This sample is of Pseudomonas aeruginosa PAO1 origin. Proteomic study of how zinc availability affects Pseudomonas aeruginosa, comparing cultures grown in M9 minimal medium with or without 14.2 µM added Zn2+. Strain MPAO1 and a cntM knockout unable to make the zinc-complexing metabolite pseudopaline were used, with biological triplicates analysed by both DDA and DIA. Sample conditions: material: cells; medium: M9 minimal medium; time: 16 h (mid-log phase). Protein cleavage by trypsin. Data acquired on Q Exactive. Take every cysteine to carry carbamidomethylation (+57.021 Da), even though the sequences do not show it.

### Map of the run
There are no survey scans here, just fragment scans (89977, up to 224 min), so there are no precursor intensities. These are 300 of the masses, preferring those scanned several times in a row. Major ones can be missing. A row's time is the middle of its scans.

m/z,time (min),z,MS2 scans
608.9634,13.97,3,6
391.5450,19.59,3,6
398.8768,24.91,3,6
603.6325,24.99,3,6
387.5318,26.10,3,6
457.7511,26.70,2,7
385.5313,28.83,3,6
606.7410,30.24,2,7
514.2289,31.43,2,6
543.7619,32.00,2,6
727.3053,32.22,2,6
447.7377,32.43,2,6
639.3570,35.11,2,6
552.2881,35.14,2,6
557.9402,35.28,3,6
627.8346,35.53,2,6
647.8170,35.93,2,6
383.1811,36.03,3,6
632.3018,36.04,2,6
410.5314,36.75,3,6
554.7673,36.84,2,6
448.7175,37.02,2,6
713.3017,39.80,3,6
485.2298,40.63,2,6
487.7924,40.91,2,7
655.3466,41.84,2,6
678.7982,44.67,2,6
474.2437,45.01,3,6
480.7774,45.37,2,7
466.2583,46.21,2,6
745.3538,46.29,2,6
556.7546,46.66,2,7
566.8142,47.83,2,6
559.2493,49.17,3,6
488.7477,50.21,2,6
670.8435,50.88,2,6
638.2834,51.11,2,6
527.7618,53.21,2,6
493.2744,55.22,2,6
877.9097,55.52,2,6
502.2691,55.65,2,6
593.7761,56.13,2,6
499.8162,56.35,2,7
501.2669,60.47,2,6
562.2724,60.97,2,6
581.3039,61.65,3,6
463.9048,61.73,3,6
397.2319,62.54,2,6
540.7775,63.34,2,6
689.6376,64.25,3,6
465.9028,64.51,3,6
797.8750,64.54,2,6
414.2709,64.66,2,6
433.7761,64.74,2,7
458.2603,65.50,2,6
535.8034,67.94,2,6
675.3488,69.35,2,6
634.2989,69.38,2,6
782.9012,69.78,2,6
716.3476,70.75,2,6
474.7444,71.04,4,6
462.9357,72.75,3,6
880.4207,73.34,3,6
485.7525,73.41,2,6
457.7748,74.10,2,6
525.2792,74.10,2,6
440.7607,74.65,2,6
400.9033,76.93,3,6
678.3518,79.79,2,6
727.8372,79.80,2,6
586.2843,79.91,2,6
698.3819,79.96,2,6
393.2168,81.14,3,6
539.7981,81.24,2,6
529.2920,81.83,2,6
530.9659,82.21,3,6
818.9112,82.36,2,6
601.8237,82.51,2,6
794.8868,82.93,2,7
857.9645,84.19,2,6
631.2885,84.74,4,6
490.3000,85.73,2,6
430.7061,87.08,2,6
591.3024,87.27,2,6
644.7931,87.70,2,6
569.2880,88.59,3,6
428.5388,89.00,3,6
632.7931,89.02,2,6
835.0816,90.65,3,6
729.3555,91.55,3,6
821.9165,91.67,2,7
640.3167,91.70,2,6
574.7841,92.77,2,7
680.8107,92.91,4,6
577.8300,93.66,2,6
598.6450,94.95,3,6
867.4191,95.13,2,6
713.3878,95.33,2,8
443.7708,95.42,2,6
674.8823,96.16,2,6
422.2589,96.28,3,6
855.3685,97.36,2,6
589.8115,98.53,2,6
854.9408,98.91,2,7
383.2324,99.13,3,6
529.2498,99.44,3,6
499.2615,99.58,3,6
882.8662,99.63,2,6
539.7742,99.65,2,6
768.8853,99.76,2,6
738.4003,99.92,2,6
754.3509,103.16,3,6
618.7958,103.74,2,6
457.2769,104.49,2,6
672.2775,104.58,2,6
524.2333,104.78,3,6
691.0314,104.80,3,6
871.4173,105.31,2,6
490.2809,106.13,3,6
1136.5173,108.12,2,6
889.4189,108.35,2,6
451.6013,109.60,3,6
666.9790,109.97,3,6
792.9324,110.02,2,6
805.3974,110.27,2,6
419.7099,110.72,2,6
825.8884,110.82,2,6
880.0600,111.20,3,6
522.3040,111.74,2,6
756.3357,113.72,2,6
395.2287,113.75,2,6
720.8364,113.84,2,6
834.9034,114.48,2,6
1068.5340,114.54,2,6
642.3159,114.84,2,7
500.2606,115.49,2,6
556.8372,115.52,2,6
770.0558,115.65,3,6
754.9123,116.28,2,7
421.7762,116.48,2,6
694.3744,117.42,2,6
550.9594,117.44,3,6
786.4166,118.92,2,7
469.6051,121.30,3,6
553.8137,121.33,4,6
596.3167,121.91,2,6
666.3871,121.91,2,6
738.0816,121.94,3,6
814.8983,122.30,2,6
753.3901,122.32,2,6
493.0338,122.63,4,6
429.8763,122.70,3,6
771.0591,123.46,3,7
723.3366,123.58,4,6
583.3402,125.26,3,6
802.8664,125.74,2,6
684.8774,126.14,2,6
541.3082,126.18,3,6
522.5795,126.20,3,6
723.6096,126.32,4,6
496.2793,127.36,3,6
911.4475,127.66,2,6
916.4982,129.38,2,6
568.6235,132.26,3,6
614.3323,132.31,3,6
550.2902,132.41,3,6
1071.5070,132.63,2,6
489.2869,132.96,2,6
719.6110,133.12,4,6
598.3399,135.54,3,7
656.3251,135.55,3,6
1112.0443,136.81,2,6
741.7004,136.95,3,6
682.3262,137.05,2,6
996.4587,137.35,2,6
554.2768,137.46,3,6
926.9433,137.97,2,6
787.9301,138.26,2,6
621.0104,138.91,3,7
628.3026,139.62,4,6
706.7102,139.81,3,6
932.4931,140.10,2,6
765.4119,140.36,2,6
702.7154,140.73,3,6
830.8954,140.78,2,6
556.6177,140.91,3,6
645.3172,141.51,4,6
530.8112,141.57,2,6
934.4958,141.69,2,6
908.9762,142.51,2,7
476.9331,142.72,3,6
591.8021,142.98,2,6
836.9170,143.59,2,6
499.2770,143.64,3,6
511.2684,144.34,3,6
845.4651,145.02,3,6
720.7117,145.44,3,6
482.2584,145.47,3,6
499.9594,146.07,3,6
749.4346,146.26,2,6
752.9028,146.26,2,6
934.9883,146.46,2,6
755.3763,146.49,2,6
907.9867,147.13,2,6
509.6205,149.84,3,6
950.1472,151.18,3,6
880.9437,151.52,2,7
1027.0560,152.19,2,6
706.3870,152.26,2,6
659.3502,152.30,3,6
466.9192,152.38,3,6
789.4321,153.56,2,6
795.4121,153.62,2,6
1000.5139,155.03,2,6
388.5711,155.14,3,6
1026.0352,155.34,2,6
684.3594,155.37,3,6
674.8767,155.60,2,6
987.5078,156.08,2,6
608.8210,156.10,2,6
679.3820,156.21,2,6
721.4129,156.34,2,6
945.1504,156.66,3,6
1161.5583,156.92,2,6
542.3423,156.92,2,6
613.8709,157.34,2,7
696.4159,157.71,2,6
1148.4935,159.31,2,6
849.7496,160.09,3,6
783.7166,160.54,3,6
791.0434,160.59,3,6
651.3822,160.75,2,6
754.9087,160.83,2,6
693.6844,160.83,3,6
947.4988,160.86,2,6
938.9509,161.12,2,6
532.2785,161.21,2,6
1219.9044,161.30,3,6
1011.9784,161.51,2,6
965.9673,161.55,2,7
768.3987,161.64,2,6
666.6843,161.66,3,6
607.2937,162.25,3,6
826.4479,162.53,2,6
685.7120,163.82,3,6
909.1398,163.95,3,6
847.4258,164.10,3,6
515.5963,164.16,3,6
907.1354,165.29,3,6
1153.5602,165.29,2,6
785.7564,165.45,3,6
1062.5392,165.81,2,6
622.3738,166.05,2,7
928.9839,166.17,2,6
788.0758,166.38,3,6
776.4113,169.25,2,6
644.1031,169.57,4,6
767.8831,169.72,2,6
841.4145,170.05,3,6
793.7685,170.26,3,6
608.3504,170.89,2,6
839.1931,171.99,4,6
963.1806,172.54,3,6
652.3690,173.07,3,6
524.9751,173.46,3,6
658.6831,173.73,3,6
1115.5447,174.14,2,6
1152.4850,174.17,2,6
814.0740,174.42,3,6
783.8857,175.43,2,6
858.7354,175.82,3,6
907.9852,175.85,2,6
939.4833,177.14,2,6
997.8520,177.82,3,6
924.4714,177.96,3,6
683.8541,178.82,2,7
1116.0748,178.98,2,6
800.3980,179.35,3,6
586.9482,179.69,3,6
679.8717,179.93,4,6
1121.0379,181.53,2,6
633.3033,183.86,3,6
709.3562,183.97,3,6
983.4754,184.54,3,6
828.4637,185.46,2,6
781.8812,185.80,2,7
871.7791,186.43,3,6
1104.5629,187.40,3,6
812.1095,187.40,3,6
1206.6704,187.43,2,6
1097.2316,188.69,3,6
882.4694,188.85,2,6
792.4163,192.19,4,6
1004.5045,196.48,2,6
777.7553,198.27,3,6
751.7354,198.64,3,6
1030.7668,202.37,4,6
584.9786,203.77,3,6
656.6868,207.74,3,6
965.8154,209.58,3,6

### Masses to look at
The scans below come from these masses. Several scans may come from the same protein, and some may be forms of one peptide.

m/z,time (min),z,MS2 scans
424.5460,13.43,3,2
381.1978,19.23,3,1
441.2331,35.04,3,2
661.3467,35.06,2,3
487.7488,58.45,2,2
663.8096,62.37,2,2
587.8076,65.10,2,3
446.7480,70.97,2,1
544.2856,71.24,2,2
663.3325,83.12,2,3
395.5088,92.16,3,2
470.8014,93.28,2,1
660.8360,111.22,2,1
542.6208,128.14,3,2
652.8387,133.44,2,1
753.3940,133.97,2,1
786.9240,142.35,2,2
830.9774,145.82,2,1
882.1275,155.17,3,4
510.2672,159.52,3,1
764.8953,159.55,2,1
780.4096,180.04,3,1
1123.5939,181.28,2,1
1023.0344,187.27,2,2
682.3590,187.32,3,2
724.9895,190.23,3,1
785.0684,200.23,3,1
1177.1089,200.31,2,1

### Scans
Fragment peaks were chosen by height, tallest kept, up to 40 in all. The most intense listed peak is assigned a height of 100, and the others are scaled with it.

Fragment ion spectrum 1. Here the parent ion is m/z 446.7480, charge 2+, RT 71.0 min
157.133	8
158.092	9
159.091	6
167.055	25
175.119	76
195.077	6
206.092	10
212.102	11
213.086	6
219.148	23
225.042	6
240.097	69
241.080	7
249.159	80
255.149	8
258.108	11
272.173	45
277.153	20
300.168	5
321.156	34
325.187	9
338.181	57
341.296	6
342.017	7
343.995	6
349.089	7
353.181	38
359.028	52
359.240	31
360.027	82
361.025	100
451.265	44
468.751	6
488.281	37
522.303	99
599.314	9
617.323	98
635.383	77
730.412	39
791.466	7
Plausible peptides:
  EQLAIYR, 0.99
Assignments:
158.092: y1-NH3
175.119: y1
240.097: b2-H2O
241.080: b2-NH3
249.159: int IY-CO
258.108: b2
277.153: int IY
321.156: y2-NH3
338.181: y2
353.181: b3-H2O
451.265: y3
522.303: y4
635.383: y5

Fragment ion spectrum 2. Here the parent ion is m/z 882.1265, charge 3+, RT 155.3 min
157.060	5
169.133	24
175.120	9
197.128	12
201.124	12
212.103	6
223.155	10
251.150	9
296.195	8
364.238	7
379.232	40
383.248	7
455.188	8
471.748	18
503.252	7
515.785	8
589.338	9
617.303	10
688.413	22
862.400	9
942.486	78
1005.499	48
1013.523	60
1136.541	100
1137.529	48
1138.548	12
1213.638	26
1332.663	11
Plausible peptides:
  HGPLALVDSDMPVVTVAPNNELVEK, 0.90
Assignments:
169.133: int PV-CO
197.128: int PV
201.124: int VT
212.103: int PN
296.195: int PVV
455.188: int PNNE
471.748: y8++
503.252: b10++
589.338: b6
617.303: b12++
688.413: b7
942.486: y8
1005.499: b10
1013.523: y9
1136.541: b11
1213.638: y11
1332.663: b13

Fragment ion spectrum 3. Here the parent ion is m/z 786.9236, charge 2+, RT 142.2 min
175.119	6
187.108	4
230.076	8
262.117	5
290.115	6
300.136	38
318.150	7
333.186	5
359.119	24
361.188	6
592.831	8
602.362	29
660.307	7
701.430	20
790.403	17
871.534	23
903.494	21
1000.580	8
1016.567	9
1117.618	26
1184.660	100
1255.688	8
Plausible peptides:
  VSMAPSEGLVGLVGTR, 0.99
Assignments:
175.119: y1
187.108: b2
290.115: int SMA
300.136: b3-H2O
318.150: b3
333.186: y3
592.831: y12++
602.362: y6
701.430: y7
871.534: y9
1000.580: y10
1184.660: y12
1255.688: y13
Probably co-isolated: NDEVTLIINTTEGR (2+, m/z 787.90): b2 230.076, b3 359.119, y7 790.403, y8 903.494, y9 1016.567, y10 1117.618

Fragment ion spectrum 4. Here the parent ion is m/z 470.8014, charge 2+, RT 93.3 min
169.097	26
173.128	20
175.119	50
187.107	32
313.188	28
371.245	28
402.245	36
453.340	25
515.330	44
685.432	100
Plausible peptides:
  AALGIIVQR, 0.99
Assignments:
175.119: y1
313.188: b4
402.245: y3
515.330: y4
685.432: y6

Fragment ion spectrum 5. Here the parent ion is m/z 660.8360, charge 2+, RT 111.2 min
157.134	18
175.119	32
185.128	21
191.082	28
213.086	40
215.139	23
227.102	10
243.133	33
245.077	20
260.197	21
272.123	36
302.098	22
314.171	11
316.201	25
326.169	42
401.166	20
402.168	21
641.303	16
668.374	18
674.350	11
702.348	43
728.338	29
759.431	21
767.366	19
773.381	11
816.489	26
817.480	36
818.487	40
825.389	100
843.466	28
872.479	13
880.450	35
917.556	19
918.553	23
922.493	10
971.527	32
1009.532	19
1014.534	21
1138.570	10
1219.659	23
Plausible peptides:
  LEAAGFALEPM[Oxidation]R, 0.45
  YWQGLQEQIR, 0.15
The fragments do not clearly separate these candidates.
Assignments for the first candidate:
175.119: y1
215.139: a2
243.133: b2
314.171: b3
668.374: y6-CH4SO
1014.534: y10-CH4SO

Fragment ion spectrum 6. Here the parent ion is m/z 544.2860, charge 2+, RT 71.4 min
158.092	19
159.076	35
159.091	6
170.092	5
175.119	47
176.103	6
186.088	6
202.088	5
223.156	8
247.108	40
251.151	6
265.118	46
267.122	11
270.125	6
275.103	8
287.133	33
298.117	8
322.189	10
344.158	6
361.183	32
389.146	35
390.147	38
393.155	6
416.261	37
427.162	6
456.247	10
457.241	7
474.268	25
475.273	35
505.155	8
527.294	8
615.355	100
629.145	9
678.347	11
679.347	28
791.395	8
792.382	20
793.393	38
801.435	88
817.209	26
Plausible peptides:
  TGQWAQGALR, 0.99
Assignments:
158.092: y1-NH3
159.076: b2
159.091: imm(W)
175.119: y1
186.088: int GQ
287.133: b3
416.261: y4
527.294: y5-NH3
615.355: y6
801.435: y7

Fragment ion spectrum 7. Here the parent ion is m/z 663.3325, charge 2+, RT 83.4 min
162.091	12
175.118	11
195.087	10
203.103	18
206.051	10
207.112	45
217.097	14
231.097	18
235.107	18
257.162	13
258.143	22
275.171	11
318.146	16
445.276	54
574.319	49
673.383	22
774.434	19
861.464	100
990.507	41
Plausible peptides:
  FSTESTVEGLQK, 0.99
Assignments:
203.103: int TE-CO
207.112: a2
217.097: b2-H2O
231.097: int TE
235.107: b2
257.162: y2-H2O
258.143: y2-NH3
275.171: y2
318.146: b3-H2O
445.276: y4
574.319: y5
673.383: y6
774.434: y7
861.464: y8
990.507: y9

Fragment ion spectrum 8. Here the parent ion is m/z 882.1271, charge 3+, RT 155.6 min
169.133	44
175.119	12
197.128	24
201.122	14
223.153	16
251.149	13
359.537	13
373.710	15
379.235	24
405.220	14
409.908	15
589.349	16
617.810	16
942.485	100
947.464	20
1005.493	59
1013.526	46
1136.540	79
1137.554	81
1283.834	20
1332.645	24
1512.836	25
Same precursor as scan 2 and at about the same time. Recurring here: that scan's b6, b10, b11, b13, y8 and y9.
Plausible peptides:
  HGPLALVDSDMPVVTVAPNNELVEK, 0.90
Assignments:
169.133: int PV-CO
197.128: int PV
201.122: int VT
405.220: b4
589.349: b6
942.485: y8
1005.493: b10
1013.526: y9
1136.540: b11
1332.645: b13

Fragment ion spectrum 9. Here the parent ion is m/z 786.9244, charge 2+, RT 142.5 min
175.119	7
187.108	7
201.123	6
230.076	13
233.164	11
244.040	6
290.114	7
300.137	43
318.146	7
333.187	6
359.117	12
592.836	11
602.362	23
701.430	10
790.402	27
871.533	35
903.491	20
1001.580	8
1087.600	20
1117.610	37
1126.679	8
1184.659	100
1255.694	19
Same precursor as scan 3 and at about the same time. Recurring here: scan 3's y1, y3, y6, y7, y9, y12, y12++ and y13.
Plausible peptides:
  VSMAPSEGLVGLVGTR, 0.99
Assignments:
175.119: y1
187.108: b2
290.114: int SMA
300.137: b3-H2O
318.146: b3
333.187: y3
592.836: y12++
602.362: y6
701.430: y7
871.533: y9
1087.600: y11
1184.659: y12
1255.694: y13
Probably co-isolated: NDEVTLIINTTEGR (2+, m/z 787.90): b2 230.076, b3 359.117, y7 790.402, y8 903.491, y10 1117.610

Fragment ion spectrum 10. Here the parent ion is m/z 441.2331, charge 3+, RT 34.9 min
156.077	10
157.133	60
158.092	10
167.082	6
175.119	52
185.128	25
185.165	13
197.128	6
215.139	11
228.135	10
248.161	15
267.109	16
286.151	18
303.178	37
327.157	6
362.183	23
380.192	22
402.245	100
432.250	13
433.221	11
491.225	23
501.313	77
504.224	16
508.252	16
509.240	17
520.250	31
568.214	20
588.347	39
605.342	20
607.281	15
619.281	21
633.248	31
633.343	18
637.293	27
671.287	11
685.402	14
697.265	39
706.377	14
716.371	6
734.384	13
Plausible peptides:
  EIHEQPSVVQR, 0.99
Assignments:
158.092: y1-NH3
175.119: y1
215.139: a2
228.135: int VQ
267.109: int HE
286.151: y2-NH3
303.178: y2
362.183: b3-H2O
380.192: b3
402.245: y3
491.225: b4-H2O
501.313: y4
508.252: int IHEQ
509.240: b4
588.347: y5
619.281: b5-H2O
637.293: b5
685.402: y6

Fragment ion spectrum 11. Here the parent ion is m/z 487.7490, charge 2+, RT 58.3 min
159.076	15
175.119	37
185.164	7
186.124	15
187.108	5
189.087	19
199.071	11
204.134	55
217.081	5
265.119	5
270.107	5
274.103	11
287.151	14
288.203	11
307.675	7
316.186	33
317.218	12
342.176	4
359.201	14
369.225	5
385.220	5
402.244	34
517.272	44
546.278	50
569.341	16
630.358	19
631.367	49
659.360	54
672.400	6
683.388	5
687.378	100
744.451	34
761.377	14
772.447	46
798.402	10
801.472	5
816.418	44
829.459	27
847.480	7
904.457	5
Plausible peptides:
  ASEGLDNLR, 0.99
Assignments:
159.076: b2
175.119: y1
270.107: b3-H2O
274.103: int SEG
288.203: y2
385.220: y3-NH3
402.244: y3
517.272: y4
630.358: y5
687.378: y6
798.402: y7-H2O
816.418: y7

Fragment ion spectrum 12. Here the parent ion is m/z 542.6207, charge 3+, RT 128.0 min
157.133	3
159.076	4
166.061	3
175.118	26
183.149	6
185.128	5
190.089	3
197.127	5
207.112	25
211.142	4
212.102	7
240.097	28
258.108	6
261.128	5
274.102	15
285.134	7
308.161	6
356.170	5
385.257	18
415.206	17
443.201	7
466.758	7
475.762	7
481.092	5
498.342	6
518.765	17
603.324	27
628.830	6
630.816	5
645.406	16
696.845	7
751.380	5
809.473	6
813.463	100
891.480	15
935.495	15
Plausible peptides:
  EQLSAFHPLPVTMR, 0.90
Assignments:
159.076: int SA
175.118: y1
183.149: int PL-CO
197.127: int PV
211.142: int PL
240.097: b2-H2O
258.108: b2
285.134: int FH
356.170: int AFH
443.201: int SAFH
466.758: y8-H2O++
475.762: y8++
603.324: y5
813.463: y7

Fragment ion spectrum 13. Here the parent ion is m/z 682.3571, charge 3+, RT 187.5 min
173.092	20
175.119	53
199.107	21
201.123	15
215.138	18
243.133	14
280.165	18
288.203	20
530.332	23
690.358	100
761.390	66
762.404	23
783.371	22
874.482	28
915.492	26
Plausible peptides:
  TASSPSLSPTLELACELIR, 0.90
Assignments:
173.092: b2
175.119: y1
199.107: int PT
201.123: int SL
215.138: int TL
243.133: int LE
288.203: y2
530.332: y4
690.358: y5
761.390: y6
874.482: y7

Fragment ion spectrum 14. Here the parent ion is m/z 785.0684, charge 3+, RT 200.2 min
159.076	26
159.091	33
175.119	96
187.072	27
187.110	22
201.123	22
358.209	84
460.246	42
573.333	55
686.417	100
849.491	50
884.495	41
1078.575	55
Plausible peptides:
  QVDFLSVGSNDLTQYLLAVDR, 0.90
Assignments:
175.119: y1
201.123: int LS
460.246: y4
573.333: y5
686.417: y6
849.491: y7
1078.575: y9

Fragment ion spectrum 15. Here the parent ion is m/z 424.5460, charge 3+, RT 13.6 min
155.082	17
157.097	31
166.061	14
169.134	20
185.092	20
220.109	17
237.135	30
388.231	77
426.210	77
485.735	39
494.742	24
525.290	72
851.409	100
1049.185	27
Plausible peptides:
  SPVHPNDHVNR, 0.99
Assignments:
157.097: a2
185.092: b2
237.135: int VH
388.231: y3
426.210: y7++
485.735: y8-H2O++
494.742: y8++
525.290: y4
851.409: y7

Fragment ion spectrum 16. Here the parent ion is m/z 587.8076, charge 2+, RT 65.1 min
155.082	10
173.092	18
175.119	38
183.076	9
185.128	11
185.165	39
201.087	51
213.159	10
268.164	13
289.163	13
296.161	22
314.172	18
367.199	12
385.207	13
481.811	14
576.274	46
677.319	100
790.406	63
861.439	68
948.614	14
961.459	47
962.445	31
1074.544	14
Plausible peptides:
  EALALTASENR, 0.99
Assignments:
173.092: a2
175.119: y1
183.076: b2-H2O
185.128: int AL
201.087: b2
289.163: y2
296.161: b3-H2O
314.172: b3
367.199: b4-H2O
385.207: b4
576.274: y5
677.319: y6
790.406: y7
861.439: y8

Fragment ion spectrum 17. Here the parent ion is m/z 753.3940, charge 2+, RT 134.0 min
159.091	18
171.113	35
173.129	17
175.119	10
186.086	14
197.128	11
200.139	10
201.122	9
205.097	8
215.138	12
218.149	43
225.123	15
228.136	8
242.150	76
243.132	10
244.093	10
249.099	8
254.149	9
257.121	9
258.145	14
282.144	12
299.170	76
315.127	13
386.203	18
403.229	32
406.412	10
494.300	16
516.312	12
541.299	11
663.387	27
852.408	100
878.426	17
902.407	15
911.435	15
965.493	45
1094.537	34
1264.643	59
Plausible peptides:
  IQGLELGADDYLAK, 0.90
Assignments:
171.113: int GL
186.086: int QG
200.139: y2-H2O
201.122: y2-NH3
215.138: int LE-CO
218.149: y2
225.123: b2-NH3
242.150: b2
243.132: int LE
244.093: int GAD
282.144: b3-NH3
299.170: b3
494.300: y4
541.299: b5
852.408: y8
965.493: y9
1094.537: y10
1264.643: y12

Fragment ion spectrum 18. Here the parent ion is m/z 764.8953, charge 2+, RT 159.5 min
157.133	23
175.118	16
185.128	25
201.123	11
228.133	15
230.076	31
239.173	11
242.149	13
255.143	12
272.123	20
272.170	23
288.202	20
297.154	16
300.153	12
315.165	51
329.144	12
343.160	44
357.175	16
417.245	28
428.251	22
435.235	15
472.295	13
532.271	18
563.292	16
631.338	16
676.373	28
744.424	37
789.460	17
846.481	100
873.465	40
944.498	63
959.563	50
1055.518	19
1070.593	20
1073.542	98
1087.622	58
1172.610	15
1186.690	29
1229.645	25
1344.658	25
Plausible peptides:
  LADGVEAELVDELR, 0.99
Assignments:
157.133: a2
175.118: y1
185.128: b2
272.123: int DGV
288.202: y2
300.153: b3
357.175: b4
417.245: y3
532.271: y4
631.338: y5
744.424: y6
873.465: y7
944.498: y8
1073.542: y9
1172.610: y10
1344.658: y12
Probably co-isolated: GGDIVQLGLLQYPR (2+, m/z 764.93): b3 230.076, y2 272.170, b4 343.160, y3 435.235, y4 563.292, y5 676.373, y6 789.460, y7 846.481, y8 959.563, y9 1087.622, y10 1186.690

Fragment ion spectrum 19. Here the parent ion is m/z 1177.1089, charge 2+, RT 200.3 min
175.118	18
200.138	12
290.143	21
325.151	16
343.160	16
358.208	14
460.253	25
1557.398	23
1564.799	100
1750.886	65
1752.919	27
Plausible peptides:
  QVDFLSVGSNDLTQYLLAVDR, 0.90
Assignments:
175.118: y1
200.138: a2
290.143: y2
325.151: b3-H2O
343.160: b3
460.253: y4
1564.799: y14
1750.886: y16

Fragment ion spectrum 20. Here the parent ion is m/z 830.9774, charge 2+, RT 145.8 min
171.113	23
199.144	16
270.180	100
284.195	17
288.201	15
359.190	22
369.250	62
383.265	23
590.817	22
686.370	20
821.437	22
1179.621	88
Plausible peptides:
  AVVVLPPADLEVVPDK, 0.90
Assignments:
171.113: b2
199.144: int VV
270.180: b3
359.190: y3
369.250: b4
686.370: y6
1179.621: y11

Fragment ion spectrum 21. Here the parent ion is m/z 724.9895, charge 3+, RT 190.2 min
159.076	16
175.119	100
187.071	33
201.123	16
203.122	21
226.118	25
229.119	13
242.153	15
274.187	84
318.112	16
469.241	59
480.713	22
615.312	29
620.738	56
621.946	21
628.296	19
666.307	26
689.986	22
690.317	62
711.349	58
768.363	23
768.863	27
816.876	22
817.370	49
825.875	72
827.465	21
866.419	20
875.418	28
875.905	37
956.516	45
Plausible peptides: unassigned

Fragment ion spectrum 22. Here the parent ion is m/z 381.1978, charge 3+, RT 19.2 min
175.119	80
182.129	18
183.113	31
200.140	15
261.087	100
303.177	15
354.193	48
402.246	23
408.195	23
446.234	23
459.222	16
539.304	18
Plausible peptides:
  QVVM[Oxidation]EHVQR, 0.99
Assignments:
175.119: y1
200.140: a2
303.177: y2
402.246: y3
408.195: y6++
539.304: y4

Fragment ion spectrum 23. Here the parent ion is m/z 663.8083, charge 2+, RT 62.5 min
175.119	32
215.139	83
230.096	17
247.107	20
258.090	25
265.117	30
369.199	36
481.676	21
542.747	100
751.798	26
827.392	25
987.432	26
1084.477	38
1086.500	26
Plausible peptides:
  ELPCETLDGHR, 0.99
Assignments:
175.119: y1
215.139: a2
230.096: int PC-CO
258.090: int PC
369.199: y3
542.747: y9++
827.392: y7
987.432: y8
1084.477: y9

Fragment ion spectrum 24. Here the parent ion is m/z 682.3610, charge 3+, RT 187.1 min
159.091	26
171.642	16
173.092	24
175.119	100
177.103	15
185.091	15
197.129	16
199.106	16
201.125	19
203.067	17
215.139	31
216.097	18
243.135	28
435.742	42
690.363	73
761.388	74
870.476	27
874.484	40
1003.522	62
Same precursor as scan 13 and at about the same time. Shared peaks include that scan's b2, y1, y5, y6 and y7.
Plausible peptides:
  TASSPSLSPTLELACELIR, 0.90
Assignments:
173.092: b2
175.119: y1
185.091: int SP
197.129: int TL-H2O
199.106: int PT
201.125: int SL
215.139: int TL
243.135: int LE
690.363: y5
761.388: y6
874.484: y7
1003.522: y8

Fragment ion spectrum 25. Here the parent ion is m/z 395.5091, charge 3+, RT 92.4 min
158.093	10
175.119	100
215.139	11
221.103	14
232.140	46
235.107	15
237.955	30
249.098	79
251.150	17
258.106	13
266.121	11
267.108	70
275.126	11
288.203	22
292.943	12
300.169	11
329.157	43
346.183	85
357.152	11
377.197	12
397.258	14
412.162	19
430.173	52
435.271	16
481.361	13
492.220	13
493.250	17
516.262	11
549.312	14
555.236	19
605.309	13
Plausible peptides:
  EHYFDFNGR, 0.99
Assignments:
158.093: y1-NH3
175.119: y1
232.140: y2
249.098: b2-H2O
267.108: b2
329.157: y3-NH3
346.183: y3
412.162: b3-H2O
430.173: b3
493.250: y4

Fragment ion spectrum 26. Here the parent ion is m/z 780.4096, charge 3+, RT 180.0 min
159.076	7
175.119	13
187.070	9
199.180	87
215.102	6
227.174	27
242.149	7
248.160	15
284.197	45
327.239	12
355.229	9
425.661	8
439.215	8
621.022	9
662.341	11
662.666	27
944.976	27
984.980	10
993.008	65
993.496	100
Plausible peptides: unidentified

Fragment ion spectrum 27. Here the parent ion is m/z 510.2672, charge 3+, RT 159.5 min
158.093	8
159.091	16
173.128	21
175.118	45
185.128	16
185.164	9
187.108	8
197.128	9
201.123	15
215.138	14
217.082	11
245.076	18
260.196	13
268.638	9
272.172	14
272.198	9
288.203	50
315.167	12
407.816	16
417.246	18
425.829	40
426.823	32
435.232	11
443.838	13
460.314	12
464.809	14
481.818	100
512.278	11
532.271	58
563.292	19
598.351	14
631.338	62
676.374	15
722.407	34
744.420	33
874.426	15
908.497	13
Same neutral mass as scan 18, at another charge and at about the same time. The peaks in common include that scan's b2, y1, y2, y3, y4, y5 and y6.
Plausible peptides:
  LADGVEAELVDELR, 0.99
Assignments:
158.093: y1-NH3
175.118: y1
185.128: b2
288.203: y2
417.246: y3
532.271: y4
631.338: y5
744.420: y6

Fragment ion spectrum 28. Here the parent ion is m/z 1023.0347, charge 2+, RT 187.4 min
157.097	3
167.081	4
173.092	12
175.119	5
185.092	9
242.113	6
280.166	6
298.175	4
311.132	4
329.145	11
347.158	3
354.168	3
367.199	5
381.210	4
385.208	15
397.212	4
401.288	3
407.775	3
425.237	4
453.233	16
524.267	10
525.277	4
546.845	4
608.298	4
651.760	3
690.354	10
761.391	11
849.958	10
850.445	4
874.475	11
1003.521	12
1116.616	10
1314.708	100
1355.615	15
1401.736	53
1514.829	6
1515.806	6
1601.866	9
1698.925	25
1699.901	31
Same neutral mass as scan 13, in a different charge state and at about the same time. Recurring here: that scan's b2, y1, y5, y6 and y7.
Plausible peptides:
  TASSPSLSPTLELACELIR, 0.99
Assignments:
157.097: int SP-CO
167.081: int SP-H2O
173.092: b2
175.119: y1
185.092: int SP
242.113: b3-H2O
280.166: int PSL-H2O
298.175: int PSL
329.145: b4-H2O
347.158: b4
385.208: int SPSL
401.288: y3
690.354: y5
761.391: y6
849.958: y15++
874.475: y7
1003.521: y8
1116.616: y9
1314.708: y11
1401.736: y12
1514.829: y13
1601.866: y14
1698.925: y15

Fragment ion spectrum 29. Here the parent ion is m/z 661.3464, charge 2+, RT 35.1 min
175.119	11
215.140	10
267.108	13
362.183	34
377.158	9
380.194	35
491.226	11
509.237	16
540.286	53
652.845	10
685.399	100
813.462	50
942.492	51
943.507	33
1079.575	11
The same neutral mass as scan 10, in a different charge state and at about the same time. The peaks in common include that scan's b3, b4, y1 and y6.
Plausible peptides:
  EIHEQPSVVQR, 0.99
Assignments:
175.119: y1
215.140: a2
267.108: int HE
362.183: b3-H2O
380.194: b3
491.226: b4-H2O
509.237: b4
540.286: y9++
652.845: parent-NH3++
685.399: y6
813.462: y7
942.492: y8
1079.575: y9

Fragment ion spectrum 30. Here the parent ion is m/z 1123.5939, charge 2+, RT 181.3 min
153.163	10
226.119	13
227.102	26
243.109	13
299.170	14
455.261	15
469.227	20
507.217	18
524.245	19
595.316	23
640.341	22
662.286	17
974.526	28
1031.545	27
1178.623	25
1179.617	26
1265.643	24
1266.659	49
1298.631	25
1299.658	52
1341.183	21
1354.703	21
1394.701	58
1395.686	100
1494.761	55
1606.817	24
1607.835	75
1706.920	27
Plausible peptides:
  LGQNQVLVESFGPQAAELFAK, 0.90
Assignments:
299.170: b3
455.261: int NQVL
524.245: b5-NH3
640.341: b6
974.526: y9
1031.545: y10
1178.623: y11
1179.617: y11 iso1
1265.643: y12
1394.701: y13
1606.817: y15

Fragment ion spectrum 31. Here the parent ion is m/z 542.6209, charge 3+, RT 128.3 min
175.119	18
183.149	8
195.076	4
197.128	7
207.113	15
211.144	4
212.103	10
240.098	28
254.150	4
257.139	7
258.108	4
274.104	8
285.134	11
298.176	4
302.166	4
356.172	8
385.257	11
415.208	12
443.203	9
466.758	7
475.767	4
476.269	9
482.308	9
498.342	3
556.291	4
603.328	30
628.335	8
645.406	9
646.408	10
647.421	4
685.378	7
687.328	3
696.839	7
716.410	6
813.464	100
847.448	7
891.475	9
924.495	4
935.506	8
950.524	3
The same precursor as scan 12 and at about the same time. The peaks in common include scan 12's b2, y1, y5, y7 and y8++.
Plausible peptides:
  EQLSAFHPLPVTMR, 0.99
Assignments:
175.119: y1
183.149: int PL-CO
197.128: int PV
211.144: int PL
240.098: b2-H2O
257.139: int FH-CO
258.108: b2
285.134: int FH
298.176: int PVT
302.166: y5++
356.172: int AFH
443.203: int SAFH
466.758: y8-H2O++
475.767: y8++
603.328: y5
628.335: y11++
716.410: y6
813.464: y7
950.524: y8

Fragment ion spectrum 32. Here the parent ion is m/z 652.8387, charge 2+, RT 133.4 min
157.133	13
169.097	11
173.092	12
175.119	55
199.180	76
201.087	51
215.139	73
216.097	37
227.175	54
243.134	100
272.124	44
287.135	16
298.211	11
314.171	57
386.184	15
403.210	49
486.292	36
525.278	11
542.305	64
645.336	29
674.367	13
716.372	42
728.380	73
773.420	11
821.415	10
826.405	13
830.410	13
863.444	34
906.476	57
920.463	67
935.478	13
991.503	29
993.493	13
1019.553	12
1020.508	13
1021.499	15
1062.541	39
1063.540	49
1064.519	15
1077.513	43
Plausible peptides:
  LEAAGFALEPMR, 0.99
Assignments:
173.092: int EA-CO
175.119: y1
201.087: int EA
215.139: a2
243.134: b2
272.124: int EAA
314.171: b3
386.184: y3-NH3
403.210: y3
645.336: y5
716.372: y6
773.420: b8
863.444: y7
920.463: y8
991.503: y9
1062.541: y10
1063.540: y10 iso1

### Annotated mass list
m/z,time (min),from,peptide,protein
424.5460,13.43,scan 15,SPVHPNDHVNR,fumC1
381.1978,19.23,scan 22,QVVM[Oxidation]EHVQR,ptsP
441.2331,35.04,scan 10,EIHEQPSVVQR,glmS
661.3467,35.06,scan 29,EIHEQPSVVQR,glmS
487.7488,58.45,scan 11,ASEGLDNLR,ptsP
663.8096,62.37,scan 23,ELPCETLDGHR,ptsP
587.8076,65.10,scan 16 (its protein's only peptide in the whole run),EALALTASENR,hisI (rests on one peptide)
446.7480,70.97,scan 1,EQLAIYR,ptsP
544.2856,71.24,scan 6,TGQWAQGALR,ptsP
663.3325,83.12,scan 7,FSTESTVEGLQK,dapE
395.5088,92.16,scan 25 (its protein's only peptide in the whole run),EHYFDFNGR,DUF805 domain-containing protein (Q9I5X3) (rests on one peptide)
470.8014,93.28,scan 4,AALGIIVQR,ptsP
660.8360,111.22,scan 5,LEAAGFALEPM[Oxidation]R (only a guess),"dapE, if the peptide is right"
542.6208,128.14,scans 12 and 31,EQLSAFHPLPVTMR,ptsP
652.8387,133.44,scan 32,LEAAGFALEPMR,dapE
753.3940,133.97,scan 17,IQGLELGADDYLAK,-
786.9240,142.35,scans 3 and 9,VSMAPSEGLVGLVGTR,ptsP
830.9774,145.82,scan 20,AVVVLPPADLEVVPDK,ptsP
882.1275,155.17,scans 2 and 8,HGPLALVDSDMPVVTVAPNNELVEK,glmS
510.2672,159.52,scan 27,LADGVEAELVDELR,glmS
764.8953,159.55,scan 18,LADGVEAELVDELR,glmS
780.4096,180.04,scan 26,unlabelled,-
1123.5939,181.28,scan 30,LGQNQVLVESFGPQAAELFAK,glmS
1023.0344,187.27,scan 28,TASSPSLSPTLELACELIR,dapE
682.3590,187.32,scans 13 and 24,TASSPSLSPTLELACELIR,dapE
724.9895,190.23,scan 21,unlabelled,-
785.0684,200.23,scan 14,QVDFLSVGSNDLTQYLLAVDR,ptsP
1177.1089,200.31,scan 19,QVDFLSVGSNDLTQYLLAVDR,ptsP

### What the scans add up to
- Scans 1, 3, 4, 6, 9, 11, 12, 14, 19, 20, 22, 23 and 31: 10 peptides of phosphoenolpyruvate--protein phosphotransferase (ptsP, G3XD36). These scans cover residues 20-28, 66-81, 192-207, 271-289, 432-442, 486-506, 553-561 and 618-638 of its 759 residues.
- Scans 2, 8, 10, 18, 27, 29 and 30: 4 peptides of Glutamine--fructose-6-phosphate aminotransferase [isomerizing] (glmS, Q9HT25). These scans cover residues 257-267, 273-293, 428-441 and 507-531 of its 611 residues.
- Scans 7, 13, 24, 28 and 32: 3 peptides of Succinyl-diaminopimelate desuccinylase (dapE, Q9I4H5). These scans cover residues 2-20, 39-50 and 266-277 of its 383 residues. Scan 5 may belong here too.